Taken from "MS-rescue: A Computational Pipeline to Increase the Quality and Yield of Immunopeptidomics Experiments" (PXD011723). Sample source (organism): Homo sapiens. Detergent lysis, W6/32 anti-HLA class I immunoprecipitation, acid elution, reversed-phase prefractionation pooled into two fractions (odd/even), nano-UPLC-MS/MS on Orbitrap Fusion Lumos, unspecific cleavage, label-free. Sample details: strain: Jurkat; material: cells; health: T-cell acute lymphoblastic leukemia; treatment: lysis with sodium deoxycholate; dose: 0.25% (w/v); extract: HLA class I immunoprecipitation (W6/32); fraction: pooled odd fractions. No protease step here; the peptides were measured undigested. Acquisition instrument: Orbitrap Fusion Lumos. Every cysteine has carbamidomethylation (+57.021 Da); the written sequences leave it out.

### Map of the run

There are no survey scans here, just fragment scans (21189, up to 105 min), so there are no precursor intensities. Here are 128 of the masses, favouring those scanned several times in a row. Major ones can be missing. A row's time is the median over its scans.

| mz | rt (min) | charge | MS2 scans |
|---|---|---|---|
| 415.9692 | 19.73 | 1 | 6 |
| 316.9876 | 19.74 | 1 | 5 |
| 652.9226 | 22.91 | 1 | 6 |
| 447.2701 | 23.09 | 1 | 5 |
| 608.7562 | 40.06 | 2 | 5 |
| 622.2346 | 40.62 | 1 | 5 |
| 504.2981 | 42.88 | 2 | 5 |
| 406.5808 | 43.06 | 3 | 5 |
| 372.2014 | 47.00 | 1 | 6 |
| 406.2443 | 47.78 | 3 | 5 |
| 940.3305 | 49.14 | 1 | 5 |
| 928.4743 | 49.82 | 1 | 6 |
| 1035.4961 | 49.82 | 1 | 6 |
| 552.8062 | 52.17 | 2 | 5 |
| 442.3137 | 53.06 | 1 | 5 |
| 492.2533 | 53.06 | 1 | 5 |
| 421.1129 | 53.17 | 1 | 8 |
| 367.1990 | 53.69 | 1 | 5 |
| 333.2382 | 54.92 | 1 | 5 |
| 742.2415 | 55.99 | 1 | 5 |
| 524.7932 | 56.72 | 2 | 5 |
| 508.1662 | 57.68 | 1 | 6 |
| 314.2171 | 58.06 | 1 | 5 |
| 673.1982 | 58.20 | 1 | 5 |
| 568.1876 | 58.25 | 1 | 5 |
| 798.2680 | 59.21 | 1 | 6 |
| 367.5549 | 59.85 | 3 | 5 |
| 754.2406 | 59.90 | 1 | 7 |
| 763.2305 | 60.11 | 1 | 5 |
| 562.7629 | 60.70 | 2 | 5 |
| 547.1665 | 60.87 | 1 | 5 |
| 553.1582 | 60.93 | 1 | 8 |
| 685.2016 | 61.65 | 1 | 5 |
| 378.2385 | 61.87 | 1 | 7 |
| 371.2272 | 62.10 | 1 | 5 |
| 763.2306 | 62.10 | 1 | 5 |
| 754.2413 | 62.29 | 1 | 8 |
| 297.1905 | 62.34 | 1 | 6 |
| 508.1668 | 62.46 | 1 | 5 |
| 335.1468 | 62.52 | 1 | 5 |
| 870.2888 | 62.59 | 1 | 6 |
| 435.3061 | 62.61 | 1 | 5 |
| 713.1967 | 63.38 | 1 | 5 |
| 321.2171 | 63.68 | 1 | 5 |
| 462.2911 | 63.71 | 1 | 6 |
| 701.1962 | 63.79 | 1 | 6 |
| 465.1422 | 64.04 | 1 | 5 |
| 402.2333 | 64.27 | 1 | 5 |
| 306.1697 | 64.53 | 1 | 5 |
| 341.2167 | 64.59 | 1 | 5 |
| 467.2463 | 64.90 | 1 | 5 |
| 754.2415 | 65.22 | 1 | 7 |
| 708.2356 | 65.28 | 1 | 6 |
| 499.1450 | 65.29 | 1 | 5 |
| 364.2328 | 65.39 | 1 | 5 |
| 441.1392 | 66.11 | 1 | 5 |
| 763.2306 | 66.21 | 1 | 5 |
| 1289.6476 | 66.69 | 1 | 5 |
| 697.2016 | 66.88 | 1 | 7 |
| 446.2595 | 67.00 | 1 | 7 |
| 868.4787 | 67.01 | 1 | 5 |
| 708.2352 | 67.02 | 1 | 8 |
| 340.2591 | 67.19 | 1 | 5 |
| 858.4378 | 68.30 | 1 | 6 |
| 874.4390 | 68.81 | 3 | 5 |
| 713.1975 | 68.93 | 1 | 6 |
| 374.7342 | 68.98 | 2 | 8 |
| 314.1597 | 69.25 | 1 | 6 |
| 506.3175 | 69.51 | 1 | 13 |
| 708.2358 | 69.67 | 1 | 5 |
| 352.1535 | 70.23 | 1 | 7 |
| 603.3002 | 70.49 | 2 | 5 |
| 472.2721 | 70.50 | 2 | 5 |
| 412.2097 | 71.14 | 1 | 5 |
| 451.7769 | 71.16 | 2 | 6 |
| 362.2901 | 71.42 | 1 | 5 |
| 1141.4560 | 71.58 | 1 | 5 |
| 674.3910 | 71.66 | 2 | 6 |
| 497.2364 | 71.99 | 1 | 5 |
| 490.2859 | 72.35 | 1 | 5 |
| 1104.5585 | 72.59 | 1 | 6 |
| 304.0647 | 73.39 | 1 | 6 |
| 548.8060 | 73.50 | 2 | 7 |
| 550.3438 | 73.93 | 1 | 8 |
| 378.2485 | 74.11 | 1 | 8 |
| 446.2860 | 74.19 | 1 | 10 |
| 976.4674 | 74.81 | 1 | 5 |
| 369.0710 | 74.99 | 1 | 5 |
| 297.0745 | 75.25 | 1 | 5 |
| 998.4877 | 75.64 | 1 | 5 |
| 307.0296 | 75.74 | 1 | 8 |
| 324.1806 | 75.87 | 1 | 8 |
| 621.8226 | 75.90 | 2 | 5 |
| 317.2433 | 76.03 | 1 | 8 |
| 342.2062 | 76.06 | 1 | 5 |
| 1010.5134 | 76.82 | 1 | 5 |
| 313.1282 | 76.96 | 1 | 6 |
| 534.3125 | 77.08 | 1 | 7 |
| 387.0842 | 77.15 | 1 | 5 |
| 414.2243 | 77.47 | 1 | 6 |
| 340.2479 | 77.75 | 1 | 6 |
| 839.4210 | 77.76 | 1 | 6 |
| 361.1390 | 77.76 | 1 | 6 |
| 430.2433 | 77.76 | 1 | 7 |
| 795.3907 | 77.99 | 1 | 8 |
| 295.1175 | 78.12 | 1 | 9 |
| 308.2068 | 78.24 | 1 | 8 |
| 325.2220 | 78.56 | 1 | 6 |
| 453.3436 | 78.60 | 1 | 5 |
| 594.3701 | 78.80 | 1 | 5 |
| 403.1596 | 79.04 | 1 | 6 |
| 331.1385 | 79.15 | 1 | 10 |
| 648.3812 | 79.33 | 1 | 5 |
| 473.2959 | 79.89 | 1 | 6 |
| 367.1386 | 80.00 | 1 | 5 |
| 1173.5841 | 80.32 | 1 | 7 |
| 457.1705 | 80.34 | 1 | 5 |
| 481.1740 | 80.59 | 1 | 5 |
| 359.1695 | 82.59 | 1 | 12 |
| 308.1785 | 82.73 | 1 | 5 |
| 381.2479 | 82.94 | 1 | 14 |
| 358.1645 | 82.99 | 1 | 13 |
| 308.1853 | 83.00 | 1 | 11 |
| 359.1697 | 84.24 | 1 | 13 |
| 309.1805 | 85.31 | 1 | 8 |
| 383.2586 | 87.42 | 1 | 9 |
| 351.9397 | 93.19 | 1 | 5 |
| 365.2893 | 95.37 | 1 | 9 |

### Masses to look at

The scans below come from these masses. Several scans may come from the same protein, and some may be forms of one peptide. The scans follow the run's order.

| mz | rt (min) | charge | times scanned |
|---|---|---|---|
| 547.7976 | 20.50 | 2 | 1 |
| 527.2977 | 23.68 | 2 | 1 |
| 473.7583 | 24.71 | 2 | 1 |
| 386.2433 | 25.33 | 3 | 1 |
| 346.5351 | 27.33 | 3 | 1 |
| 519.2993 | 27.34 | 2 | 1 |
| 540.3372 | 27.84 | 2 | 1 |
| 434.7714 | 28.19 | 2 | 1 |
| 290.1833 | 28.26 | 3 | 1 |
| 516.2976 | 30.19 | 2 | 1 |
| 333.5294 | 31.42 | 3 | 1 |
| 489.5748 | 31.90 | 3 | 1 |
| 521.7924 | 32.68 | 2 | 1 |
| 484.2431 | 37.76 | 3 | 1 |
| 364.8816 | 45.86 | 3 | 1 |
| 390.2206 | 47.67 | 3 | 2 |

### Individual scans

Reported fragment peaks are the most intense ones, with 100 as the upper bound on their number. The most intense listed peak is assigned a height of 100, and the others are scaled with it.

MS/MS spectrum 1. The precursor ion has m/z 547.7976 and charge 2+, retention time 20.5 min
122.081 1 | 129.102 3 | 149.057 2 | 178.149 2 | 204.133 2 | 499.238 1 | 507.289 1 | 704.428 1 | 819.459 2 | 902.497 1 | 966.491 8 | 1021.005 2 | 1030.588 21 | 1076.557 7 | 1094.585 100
Putative peptide: KM(+15.99)DAKTTVGK
Posterior probability: 90%
Source protein: Formin-binding protein 1-like (FNBP1L, Q5T0N5)
Matched peaks: 1094.585 (p), 966.491 (y9), 129.102 (y1-H2O), 819.459 (y8), 204.133 (y2), 902.497 (y9-CH4SO), 704.428 (y7)

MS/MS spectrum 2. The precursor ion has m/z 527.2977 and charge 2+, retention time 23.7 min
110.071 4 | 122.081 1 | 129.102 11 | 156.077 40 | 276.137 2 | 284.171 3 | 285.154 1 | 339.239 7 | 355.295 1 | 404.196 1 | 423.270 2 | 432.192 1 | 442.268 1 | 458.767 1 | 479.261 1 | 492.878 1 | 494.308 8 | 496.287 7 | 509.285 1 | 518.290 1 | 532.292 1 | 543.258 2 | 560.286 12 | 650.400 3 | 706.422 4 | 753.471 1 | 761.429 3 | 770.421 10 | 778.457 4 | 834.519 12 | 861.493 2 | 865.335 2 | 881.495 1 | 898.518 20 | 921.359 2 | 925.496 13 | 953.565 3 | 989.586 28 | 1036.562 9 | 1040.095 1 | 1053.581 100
Putative peptide: KM(+15.99)QGVPLKH
Posterior probability: 99%
Source protein: DNA-binding protein SATB1 (SATB1, Q01826)
Matched peaks: 1053.581 (p), 156.077 (y1), 898.518 (b8), 925.496 (y8), 834.519 (b8-CH4SO), 560.286 (b5), 770.421 (b7), 494.308 (y4), 339.239 (internal-PLK), 496.287 (b5-CH4SO), 110.071 (immonium H), 706.422 (b7-CH4SO), 778.457 (y7), 284.171 (y2), 650.400 (y6), 761.429 (y7-NH3), 543.258 (b5-NH3), 276.137 (b2), 861.493 (y8-CH4SO), 518.290 (p-H2O²⁺), 404.196 (b3), 432.192 (internal-M(+15.99)QGV), 881.495 (b8-NH3), 532.292 (a5), 285.154 (internal-QGV)

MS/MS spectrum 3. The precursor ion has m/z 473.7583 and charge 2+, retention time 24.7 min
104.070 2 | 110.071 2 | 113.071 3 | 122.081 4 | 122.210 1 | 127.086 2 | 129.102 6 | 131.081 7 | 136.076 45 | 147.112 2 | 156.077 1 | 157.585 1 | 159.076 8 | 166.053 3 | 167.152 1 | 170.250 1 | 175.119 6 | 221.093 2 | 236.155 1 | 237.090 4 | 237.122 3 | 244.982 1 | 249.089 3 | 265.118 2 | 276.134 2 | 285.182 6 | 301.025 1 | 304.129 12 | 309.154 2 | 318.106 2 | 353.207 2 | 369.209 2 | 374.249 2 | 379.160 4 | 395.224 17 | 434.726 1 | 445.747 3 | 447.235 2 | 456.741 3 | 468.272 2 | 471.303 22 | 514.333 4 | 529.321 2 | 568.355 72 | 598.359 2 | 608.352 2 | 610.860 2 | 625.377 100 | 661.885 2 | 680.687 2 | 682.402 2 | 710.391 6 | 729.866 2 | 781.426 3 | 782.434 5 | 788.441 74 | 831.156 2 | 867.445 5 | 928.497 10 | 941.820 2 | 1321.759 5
Putative peptide: GTYGPPAKR
Posterior probability: 99%
Source protein: AT-rich interactive domain-containing protein 1A (ARID1A, O14497)
Matched peaks: 625.377 (y6), 788.441 (y7), 568.355 (y5), 136.076 (immonium Y), 471.303 (y4), 304.129 (b3-H2O), 159.076 (b2), 131.081 (a2), 175.119 (y1), 379.160 (b4), 237.122 (internal-TY-CO), 221.093 (internal-YG), 374.249 (y3), 608.352 (y6-NH3), 265.118 (internal-TY), 236.155 (y4²⁺)

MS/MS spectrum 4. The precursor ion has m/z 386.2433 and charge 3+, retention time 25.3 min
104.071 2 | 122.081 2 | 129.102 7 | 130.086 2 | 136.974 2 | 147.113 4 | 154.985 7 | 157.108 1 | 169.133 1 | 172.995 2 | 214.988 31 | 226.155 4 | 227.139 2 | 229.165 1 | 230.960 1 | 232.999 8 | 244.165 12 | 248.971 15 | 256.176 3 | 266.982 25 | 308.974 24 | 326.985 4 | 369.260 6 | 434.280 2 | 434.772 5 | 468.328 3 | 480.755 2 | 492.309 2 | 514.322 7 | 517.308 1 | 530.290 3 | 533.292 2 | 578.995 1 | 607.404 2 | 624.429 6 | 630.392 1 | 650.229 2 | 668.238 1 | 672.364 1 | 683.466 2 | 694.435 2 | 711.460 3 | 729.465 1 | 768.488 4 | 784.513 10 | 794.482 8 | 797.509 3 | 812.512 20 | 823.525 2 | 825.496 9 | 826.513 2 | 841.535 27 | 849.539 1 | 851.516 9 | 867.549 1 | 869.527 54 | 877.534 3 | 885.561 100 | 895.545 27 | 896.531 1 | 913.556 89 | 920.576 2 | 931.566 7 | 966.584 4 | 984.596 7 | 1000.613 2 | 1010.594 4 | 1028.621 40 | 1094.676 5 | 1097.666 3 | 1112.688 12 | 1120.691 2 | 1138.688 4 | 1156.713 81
Putative peptide: RVLVRSTTPK
Posterior probability: 99%
Source protein: Peroxisomal leader peptide-processing protease (TYSND1, Q2T9J0)
Matched peaks: 885.561 (a8), 913.556 (b8), 1156.713 (p), 895.545 (b8-H2O), 812.512 (b7), 244.165 (y2), 784.513 (a7), 129.102 (y1-H2O), 369.260 (b3), 624.429 (b5), 226.155 (b4-NH3²⁺), 147.113 (y1), 256.176 (b2), 711.460 (b6), 468.328 (b4), 607.404 (b5-NH3), 683.466 (a6), 227.139 (y2-NH3), 130.086 (y1-NH3), 694.435 (b6-NH3), 1000.613 (y9), 533.292 (y5), 672.364 (y6-NH3), 896.531 (b8-NH3)

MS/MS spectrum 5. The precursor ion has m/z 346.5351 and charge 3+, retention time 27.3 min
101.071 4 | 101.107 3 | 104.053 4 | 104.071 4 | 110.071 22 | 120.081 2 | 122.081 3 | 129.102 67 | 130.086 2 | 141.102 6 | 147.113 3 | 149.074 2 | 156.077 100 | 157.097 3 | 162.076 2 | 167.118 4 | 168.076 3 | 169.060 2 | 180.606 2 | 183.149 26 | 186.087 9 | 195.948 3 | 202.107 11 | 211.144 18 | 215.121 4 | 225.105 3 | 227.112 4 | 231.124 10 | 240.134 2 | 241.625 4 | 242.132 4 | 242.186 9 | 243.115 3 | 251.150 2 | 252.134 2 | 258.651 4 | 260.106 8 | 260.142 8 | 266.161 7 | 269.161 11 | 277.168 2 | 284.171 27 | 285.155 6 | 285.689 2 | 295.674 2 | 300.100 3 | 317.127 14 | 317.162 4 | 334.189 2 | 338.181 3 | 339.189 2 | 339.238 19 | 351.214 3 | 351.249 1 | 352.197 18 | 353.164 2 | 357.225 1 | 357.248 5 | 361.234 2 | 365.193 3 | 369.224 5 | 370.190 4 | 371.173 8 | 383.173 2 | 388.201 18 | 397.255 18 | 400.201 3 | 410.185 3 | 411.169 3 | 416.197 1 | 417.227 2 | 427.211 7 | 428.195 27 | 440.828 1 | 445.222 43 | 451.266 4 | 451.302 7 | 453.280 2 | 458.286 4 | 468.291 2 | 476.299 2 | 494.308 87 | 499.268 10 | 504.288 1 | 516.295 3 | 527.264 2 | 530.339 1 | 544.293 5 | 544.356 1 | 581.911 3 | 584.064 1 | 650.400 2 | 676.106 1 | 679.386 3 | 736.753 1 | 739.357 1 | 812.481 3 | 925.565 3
Compared with scan 2, this peptide measures about 16.00 Da lighter. Shared peaks include scan 2's y1, y2, y4 and y6. Shifted by that mass: that scan's b2 to 260.142, b3 to 388.201, b5 to 544.293.
Putative peptide: KMQGVPLKH
Posterior probability: 99%
Source protein: DNA-binding protein SATB1 (SATB1, Q01826)
Matched peaks: 156.077 (y1), 494.308 (y4), 129.102 (internal-GV-CO), 445.222 (b4), 284.171 (y2), 428.195 (b4-NH3), 183.149 (internal-PL-CO), 110.071 (immonium H), 339.238 (internal-PLK), 397.255 (y3), 388.201 (b3), 211.144 (internal-PL), 317.127 (internal-MQG), 242.186 (internal-LK), 186.087 (internal-QG), 260.106 (internal-MQ), 260.142 (b2), 371.173 (b3-NH3), 266.161 (y2-H2O), 427.211 (b4-H2O), 285.155 (internal-QGV), 544.293 (b5), 370.190 (b3-H2O), 101.071 (immonium Q), 242.132 (b2-H2O), 104.053 (immonium M), 516.295 (a5), 243.115 (b2-NH3), 101.107 (a1), 157.097 (internal-GV), 417.227 (a4), 476.299 (y4-H2O), 527.264 (b5-NH3), 650.400 (y6), 416.197 (internal-MQGV)

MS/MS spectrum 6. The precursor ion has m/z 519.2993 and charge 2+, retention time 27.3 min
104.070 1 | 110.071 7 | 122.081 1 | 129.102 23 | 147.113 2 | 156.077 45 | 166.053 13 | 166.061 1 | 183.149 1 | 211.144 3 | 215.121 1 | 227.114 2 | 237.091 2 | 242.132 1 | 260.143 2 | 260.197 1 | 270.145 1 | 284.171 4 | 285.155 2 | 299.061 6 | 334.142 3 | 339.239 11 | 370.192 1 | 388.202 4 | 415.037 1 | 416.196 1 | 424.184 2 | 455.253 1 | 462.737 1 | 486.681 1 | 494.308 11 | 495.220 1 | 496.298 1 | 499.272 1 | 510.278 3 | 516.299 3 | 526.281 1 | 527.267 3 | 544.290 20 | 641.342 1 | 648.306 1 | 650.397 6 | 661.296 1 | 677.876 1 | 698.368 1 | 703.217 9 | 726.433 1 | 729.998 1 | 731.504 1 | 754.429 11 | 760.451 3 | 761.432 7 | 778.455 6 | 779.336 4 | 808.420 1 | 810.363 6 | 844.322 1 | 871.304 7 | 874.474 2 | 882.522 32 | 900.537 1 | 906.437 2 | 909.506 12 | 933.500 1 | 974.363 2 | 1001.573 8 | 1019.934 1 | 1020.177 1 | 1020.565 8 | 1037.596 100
Same neutral mass as scan 5, at another charge and at about the same time. Shared peaks include scan 5's b2, b3, b5, y1, y2, y4 and y6.
Putative peptide: KMQGVPLKH
Posterior probability: 99%
Source protein: DNA-binding protein SATB1 (SATB1, Q01826)
Matched peaks: 1037.596 (p), 156.077 (y1), 882.522 (b8), 544.290 (b5), 754.429 (b7), 339.239 (internal-PLK), 494.308 (y4), 761.432 (y7-NH3), 110.071 (immonium H), 778.455 (y7), 650.397 (y6), 284.171 (y2), 388.202 (b3), 211.144 (internal-PL), 516.299 (a5), 527.267 (b5-NH3), 285.155 (internal-QGV), 260.143 (b2), 183.149 (internal-PL-CO), 726.433 (a7), 416.196 (internal-MQGV), 526.281 (b5-H2O), 455.253 (y8²⁺), 641.342 (b6), 242.132 (b2-H2O), 370.192 (b3-H2O)

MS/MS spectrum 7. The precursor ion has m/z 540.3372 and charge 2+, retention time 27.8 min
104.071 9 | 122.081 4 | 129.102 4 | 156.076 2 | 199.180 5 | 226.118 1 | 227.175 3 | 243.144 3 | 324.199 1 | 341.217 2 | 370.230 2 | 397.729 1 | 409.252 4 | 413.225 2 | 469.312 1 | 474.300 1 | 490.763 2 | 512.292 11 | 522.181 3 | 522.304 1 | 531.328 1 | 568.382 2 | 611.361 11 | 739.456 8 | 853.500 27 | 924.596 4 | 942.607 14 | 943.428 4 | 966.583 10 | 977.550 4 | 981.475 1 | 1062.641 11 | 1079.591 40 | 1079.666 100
Putative peptide: ILNKVVTRH
Posterior probability: 99%
Source protein: Calpain small subunit 1 (CAPNS1, P04632)
Matched peaks: 1079.666 (p), 853.500 (y7), 611.361 (y5), 512.292 (y4), 966.583 (y8), 739.456 (y6), 199.180 (a2), 924.596 (b8), 227.175 (b2), 156.076 (y1), 341.217 (b3), 568.382 (b5), 370.230 (y6²⁺), 413.225 (y3), 469.312 (b4), 531.328 (p-H2O²⁺)

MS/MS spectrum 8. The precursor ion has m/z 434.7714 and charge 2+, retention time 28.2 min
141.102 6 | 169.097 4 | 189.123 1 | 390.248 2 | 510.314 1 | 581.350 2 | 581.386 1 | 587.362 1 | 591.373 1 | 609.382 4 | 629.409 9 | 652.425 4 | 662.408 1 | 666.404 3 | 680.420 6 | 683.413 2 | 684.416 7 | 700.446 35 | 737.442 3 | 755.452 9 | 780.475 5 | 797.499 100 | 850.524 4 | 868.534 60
Putative peptide: APAGRKVGL
Posterior probability: 99%
Source protein: Large ribosomal subunit protein uL2 (RPL8, P62917)
Matched peaks: 797.499 (y8), 868.534 (p), 700.446 (y7), 629.409 (y6), 680.420 (b7), 141.102 (a2), 780.475 (y8-NH3), 609.382 (internal-PAGRKV), 169.097 (b2), 652.425 (a7), 737.442 (b8), 581.350 (b6), 683.413 (y7-NH3), 189.123 (y2), 662.408 (b7-H2O), 510.314 (internal-PAGRK)

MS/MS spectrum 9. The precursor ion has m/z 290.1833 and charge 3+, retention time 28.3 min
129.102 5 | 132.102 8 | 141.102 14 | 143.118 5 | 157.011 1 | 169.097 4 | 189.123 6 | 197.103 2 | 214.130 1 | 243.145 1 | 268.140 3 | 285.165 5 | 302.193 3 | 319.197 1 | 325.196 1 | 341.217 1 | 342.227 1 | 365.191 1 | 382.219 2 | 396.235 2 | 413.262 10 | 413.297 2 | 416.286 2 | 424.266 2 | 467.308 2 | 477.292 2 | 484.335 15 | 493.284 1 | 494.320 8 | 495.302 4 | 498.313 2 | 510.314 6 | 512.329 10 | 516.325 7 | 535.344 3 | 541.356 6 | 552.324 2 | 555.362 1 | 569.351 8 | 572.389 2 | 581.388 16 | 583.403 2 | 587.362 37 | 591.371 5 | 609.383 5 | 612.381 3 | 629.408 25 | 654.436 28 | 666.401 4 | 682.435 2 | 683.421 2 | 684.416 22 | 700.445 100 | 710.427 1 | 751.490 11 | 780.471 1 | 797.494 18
The same neutral mass as scan 8, at another charge and at about the same time. Recurring here: that scan's b2, y2, y6, y7 and y8.
Putative peptide: APAGRKVGL
Posterior probability: 98%
Source protein: Large ribosomal subunit protein uL2 (RPL8, P62917)
Matched peaks: 700.445 (y7), 629.408 (y6), 797.494 (y8), 141.102 (a2), 413.262 (internal-AGRK), 132.102 (y1), 189.123 (y2), 510.314 (internal-PAGRK), 609.383 (internal-PAGRKV), 285.165 (internal-AGR), 169.097 (b2), 612.381 (y6-NH3), 683.421 (y7-NH3), 416.286 (y4), 382.219 (internal-PAGR), 572.389 (y5), 555.362 (y5-NH3), 342.227 (internal-GRK), 780.471 (y8-NH3), 214.130 (internal-GR)

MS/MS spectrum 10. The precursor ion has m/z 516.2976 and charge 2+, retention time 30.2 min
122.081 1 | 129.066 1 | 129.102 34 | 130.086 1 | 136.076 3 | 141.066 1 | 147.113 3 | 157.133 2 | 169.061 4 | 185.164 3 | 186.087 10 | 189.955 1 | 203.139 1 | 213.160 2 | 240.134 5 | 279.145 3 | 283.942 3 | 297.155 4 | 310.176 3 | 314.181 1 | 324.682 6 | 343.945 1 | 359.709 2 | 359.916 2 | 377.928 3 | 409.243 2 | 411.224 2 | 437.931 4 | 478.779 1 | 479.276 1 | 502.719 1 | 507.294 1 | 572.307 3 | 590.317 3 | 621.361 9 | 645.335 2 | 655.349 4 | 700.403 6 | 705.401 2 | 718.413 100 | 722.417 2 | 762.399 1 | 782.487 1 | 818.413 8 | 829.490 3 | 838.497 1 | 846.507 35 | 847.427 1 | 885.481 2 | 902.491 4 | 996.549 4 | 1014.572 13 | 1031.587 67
Putative peptide: GQKPPLTYK
Posterior probability: 99%
Source protein: Cryptochrome-2 (CRY2, Q49AN0)
Matched peaks: 718.413 (y6), 1031.587 (p), 846.507 (y7), 129.102 (y1-H2O), 186.087 (b2), 700.403 (y6-H2O), 169.061 (b2-NH3), 297.155 (b3-NH3), 147.113 (y1), 310.176 (y2), 136.076 (immonium Y), 572.307 (internal-PPLTY), 885.481 (b8), 722.417 (b7), 359.709 (y6²⁺), 411.224 (y3), 409.243 (internal-PPLT), 130.086 (y1-NH3), 314.181 (b3), 479.276 (y8-NH3²⁺), 507.294 (p-H2O²⁺), 478.779 (y8-H2O²⁺)

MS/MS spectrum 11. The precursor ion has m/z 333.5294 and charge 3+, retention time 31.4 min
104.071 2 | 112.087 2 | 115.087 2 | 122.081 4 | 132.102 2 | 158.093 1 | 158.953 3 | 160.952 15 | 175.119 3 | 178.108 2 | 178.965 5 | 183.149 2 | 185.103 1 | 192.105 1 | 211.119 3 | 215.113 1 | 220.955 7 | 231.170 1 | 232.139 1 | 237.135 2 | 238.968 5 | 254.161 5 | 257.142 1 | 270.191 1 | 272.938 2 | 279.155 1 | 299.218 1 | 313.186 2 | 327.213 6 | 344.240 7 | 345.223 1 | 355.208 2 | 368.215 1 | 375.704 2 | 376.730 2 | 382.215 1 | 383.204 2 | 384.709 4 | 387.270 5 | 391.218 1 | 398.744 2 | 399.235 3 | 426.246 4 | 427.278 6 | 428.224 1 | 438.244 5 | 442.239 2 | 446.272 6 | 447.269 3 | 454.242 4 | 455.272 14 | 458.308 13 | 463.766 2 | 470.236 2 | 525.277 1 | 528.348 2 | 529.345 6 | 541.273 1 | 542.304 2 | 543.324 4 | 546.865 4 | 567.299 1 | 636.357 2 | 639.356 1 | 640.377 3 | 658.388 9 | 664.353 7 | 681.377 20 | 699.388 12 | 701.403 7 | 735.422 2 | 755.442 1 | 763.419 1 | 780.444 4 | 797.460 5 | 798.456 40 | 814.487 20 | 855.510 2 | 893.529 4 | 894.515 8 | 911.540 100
Putative peptide: SPREAARVL
Posterior probability: 99%
Source protein: Peroxisomal leader peptide-processing protease (TYSND1, Q2T9J0)
Matched peaks: 911.540 (y8), 681.377 (internal-PREAAR), 814.487 (y7), 458.308 (y4), 658.388 (y6), 894.515 (y8-NH3), 529.345 (y5), 327.213 (internal-ARV), 254.161 (internal-PR), 797.460 (y7-NH3), 387.270 (y3), 384.709 (b7²⁺), 893.529 (y8-H2O), 454.242 (internal-PREA), 447.269 (y8-H2O²⁺), 399.235 (y7-NH3²⁺), 640.377 (y6-H2O), 132.102 (y1), 383.204 (internal-PRE), 470.236 (b4), 112.087 (immonium R-NH3), 398.744 (y7-H2O²⁺), 375.704 (b7-H2O²⁺), 442.239 (a4), 525.277 (internal-PREAA), 541.273 (b5), 231.170 (y2), 428.224 (internal-REAA)

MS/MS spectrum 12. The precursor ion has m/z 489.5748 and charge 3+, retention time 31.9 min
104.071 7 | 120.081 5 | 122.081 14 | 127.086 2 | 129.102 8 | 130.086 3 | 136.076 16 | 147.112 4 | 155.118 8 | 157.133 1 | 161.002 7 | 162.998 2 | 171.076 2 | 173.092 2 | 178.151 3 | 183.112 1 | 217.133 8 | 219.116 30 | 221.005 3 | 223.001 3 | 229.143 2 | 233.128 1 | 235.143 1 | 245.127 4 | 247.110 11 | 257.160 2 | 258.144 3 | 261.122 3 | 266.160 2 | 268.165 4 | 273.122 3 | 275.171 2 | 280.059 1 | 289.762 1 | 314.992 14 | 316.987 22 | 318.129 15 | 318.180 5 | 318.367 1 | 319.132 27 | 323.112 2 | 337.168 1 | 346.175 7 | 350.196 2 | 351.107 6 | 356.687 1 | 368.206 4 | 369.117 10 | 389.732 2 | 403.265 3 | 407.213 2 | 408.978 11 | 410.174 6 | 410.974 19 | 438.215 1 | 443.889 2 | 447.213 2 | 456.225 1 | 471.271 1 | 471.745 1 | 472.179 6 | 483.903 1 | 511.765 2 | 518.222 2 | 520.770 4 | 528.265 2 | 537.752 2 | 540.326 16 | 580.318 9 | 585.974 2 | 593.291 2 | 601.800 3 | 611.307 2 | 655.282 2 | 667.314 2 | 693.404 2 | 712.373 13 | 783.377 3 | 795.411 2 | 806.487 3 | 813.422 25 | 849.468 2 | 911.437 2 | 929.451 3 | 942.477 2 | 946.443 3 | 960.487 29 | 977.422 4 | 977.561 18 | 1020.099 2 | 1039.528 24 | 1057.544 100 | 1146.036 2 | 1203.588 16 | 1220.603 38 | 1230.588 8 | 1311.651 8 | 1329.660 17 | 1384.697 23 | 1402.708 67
Putative peptide: M(+15.99)VYPFTGDHKQK
Posterior probability: 99%
Source protein: ATP-citrate synthase (ACLY, P53396)
Matched peaks: 1057.544 (y9), 1220.603 (y10), 219.116 (a2), 960.487 (y8), 813.422 (y7), 1039.528 (y9-H2O), 540.326 (y4), 136.076 (immonium Y), 712.373 (y6), 247.110 (b2), 217.133 (internal-PF-CO), 129.102 (y1-H2O), 346.175 (b3-CH4SO), 410.174 (b3), 120.081 (immonium F), 245.127 (internal-PF), 147.112 (y1), 261.122 (internal-YP), 601.800 (y10-H2O²⁺), 258.144 (y2-NH3), 403.265 (y3), 130.086 (y1-NH3), 275.171 (y2), 257.160 (y2-H2O), 518.222 (internal-PFTGD), 407.213 (y7²⁺), 942.477 (y8-H2O), 266.160 (internal-HK), 655.282 (internal-PFTGDH), 795.411 (y7-H2O), 183.112 (b2-CH4SO), 483.903 (p-NH3³⁺), 356.687 (y6²⁺), 471.745 (y8-H2O²⁺), 233.128 (internal-YP-CO)

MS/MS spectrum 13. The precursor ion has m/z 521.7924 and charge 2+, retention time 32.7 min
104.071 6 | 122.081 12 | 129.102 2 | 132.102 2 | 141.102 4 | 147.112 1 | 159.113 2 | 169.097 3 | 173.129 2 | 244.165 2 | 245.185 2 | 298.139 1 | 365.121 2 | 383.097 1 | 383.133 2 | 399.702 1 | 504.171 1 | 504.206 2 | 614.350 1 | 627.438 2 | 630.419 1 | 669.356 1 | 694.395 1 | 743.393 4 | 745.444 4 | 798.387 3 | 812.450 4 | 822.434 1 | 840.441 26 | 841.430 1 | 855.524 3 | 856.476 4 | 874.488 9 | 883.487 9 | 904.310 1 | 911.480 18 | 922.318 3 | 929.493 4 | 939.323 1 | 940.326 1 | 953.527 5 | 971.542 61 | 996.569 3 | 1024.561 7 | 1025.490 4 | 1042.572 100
Putative peptide: APEDKKEIL
Posterior probability: 99%
Source protein: ATP-citrate synthase (ACLY, P53396)
Matched peaks: 1042.572 (p), 971.542 (y8), 911.480 (b8), 874.488 (y7), 883.487 (a8), 953.527 (y8-H2O), 141.102 (a2), 856.476 (y7-H2O), 745.444 (y6), 169.097 (b2), 132.102 (y1), 245.185 (y2), 630.419 (y5), 399.702 (b7²⁺), 669.356 (b6), 298.139 (b3)

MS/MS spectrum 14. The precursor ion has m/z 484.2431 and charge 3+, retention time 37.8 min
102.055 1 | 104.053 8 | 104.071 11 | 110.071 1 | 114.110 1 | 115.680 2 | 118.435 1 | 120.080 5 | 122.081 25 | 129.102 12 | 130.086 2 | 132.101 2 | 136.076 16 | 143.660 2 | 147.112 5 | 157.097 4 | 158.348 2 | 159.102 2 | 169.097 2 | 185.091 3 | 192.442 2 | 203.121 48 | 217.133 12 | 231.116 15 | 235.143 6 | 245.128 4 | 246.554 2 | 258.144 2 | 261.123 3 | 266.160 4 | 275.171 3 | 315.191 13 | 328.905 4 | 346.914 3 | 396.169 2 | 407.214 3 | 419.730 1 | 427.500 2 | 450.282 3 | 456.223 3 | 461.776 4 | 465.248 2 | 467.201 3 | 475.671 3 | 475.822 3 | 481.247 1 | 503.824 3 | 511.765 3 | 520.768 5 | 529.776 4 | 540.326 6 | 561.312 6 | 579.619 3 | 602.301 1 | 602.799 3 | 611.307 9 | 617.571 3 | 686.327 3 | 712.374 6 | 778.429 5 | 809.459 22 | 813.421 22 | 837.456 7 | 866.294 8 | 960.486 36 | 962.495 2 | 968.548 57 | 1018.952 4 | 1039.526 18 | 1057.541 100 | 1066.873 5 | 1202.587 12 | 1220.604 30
Relative to scan 12, the neutral mass is about 16.00 Da lighter. The peaks in common include scan 12's y2, y4, y6, y7, y7²⁺, y8, y9 and y10. Moved by the same mass: scan 12's b2 to 231.116.
Putative peptide: MVYPFTGDHKQK
Posterior probability: 99%
Source protein: ATP-citrate synthase (ACLY, P53396)
Matched peaks: 1057.541 (y9), 203.121 (a2), 960.486 (y8), 1220.604 (y10), 813.421 (y7), 1039.526 (y9-H2O), 136.076 (immonium Y), 231.116 (b2), 217.133 (internal-PF-CO), 129.102 (y1-H2O), 1202.587 (y10-H2O), 104.053 (immonium M), 712.374 (y6), 540.326 (y4), 147.112 (y1), 120.080 (immonium F), 245.128 (internal-PF), 266.160 (internal-HK), 261.123 (internal-YP), 407.214 (y7²⁺), 275.171 (y2), 258.144 (y2-NH3), 130.086 (y1-NH3), 110.071 (immonium H)

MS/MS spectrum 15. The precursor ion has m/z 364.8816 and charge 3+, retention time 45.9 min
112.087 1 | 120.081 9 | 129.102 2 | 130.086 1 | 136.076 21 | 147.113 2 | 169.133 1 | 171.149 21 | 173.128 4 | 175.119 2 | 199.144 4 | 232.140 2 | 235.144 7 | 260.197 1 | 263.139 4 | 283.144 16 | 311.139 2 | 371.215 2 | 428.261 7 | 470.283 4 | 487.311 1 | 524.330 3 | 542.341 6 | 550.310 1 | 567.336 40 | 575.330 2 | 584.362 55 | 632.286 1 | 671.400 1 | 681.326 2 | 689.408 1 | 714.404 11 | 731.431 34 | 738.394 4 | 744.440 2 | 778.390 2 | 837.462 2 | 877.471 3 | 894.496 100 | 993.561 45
Putative peptide: VVYFPVRGR
Posterior probability: 99%
Source protein: Glutathione S-transferase P (GSTP1, P09211)
Matched peaks: 894.496 (y7), 584.362 (y5), 993.561 (y8), 567.336 (y5-NH3), 731.431 (y6), 171.149 (a2), 136.076 (immonium Y), 283.144 (internal-YF-CO), 714.404 (y6-NH3), 120.081 (immonium F), 235.144 (internal-VY-CO), 470.283 (y4-NH3), 263.139 (internal-VY), 199.144 (b2), 877.471 (y7-NH3), 232.140 (y2), 311.139 (internal-YF), 371.215 (y3-NH3), 175.119 (y1), 112.087 (immonium R-NH3), 487.311 (y4)

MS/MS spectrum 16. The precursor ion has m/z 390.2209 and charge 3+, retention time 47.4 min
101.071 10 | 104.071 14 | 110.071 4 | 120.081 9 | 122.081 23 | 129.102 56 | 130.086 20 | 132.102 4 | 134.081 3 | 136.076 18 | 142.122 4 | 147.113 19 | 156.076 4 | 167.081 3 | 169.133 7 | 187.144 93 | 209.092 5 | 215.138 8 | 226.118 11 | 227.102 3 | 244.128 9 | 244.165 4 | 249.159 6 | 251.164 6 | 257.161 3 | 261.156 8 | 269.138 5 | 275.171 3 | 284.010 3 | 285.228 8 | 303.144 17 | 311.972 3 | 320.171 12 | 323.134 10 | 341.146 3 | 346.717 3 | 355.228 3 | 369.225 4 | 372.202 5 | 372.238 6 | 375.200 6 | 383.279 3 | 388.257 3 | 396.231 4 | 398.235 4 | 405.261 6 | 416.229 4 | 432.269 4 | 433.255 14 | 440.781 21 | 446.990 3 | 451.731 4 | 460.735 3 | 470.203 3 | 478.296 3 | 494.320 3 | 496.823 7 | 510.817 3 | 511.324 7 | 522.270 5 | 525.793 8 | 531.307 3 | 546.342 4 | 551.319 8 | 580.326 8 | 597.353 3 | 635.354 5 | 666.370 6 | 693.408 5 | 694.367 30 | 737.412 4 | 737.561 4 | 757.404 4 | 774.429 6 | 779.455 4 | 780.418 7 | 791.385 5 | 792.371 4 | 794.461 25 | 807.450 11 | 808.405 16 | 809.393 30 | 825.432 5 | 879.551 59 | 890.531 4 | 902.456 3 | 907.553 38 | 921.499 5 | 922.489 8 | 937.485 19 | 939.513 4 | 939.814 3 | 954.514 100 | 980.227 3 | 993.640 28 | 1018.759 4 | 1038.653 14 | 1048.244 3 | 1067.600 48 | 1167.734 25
Putative peptide: TLYRIFNNK
Posterior probability: 99%
Source protein: Exosome complex component RRP42 (EXOSC7, Q15024)
Matched peaks: 954.514 (y7), 187.144 (a2), 129.102 (y1-H2O), 1067.600 (y8), 794.461 (b6), 130.086 (y1-NH3), 147.113 (y1), 937.485 (y7-NH3), 136.076 (immonium Y), 433.255 (internal-LYR), 244.128 (y2-NH3), 120.081 (immonium F), 215.138 (b2), 580.326 (internal-YRIF), 525.793 (y8-NH3²⁺), 261.156 (y2), 774.429 (y6-NH3), 375.200 (y3), 522.270 (y4), 635.354 (y5), 396.231 (y6²⁺), 546.342 (internal-LYRI), 531.307 (internal-RIFN)

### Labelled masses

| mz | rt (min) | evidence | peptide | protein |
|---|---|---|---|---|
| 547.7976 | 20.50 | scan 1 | KM(+15.99)DAKTTVGK | FNBP1L |
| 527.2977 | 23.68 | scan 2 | KM(+15.99)QGVPLKH | SATB1 |
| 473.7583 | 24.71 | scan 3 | GTYGPPAKR | ARID1A |
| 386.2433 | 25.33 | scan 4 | RVLVRSTTPK | TYSND1 |
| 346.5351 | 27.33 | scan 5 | KMQGVPLKH | SATB1 |
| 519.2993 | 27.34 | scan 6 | KMQGVPLKH | SATB1 |
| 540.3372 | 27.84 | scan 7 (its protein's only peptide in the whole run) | ILNKVVTRH | CAPNS1 (rests on one peptide) |
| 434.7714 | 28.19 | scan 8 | APAGRKVGL | RPL8 |
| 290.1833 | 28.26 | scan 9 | APAGRKVGL | RPL8 |
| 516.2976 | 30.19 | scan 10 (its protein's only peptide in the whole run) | GQKPPLTYK | CRY2 (rests on one peptide) |
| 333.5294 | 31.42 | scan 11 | SPREAARVL | TYSND1 |
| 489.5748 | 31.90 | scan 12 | M(+15.99)VYPFTGDHKQK | ACLY |
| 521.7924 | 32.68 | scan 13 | APEDKKEIL | ACLY |
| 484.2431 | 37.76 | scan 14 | MVYPFTGDHKQK | ACLY |
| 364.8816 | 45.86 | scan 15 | VVYFPVRGR | GSTP1 |
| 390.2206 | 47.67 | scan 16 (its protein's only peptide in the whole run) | TLYRIFNNK | EXOSC7 (rests on one peptide) |

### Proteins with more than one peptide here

- Scans 4 and 11: 2 peptides of Peroxisomal leader peptide-processing protease (TYSND1, Q2T9J0). These scans cover residues 374-389 of its 566 residues.
- Scans 12, 13 and 14: 2 peptides of ATP-citrate synthase (ACLY, P53396). These scans cover residues 173-181 and 529-540 of its 1101 residues.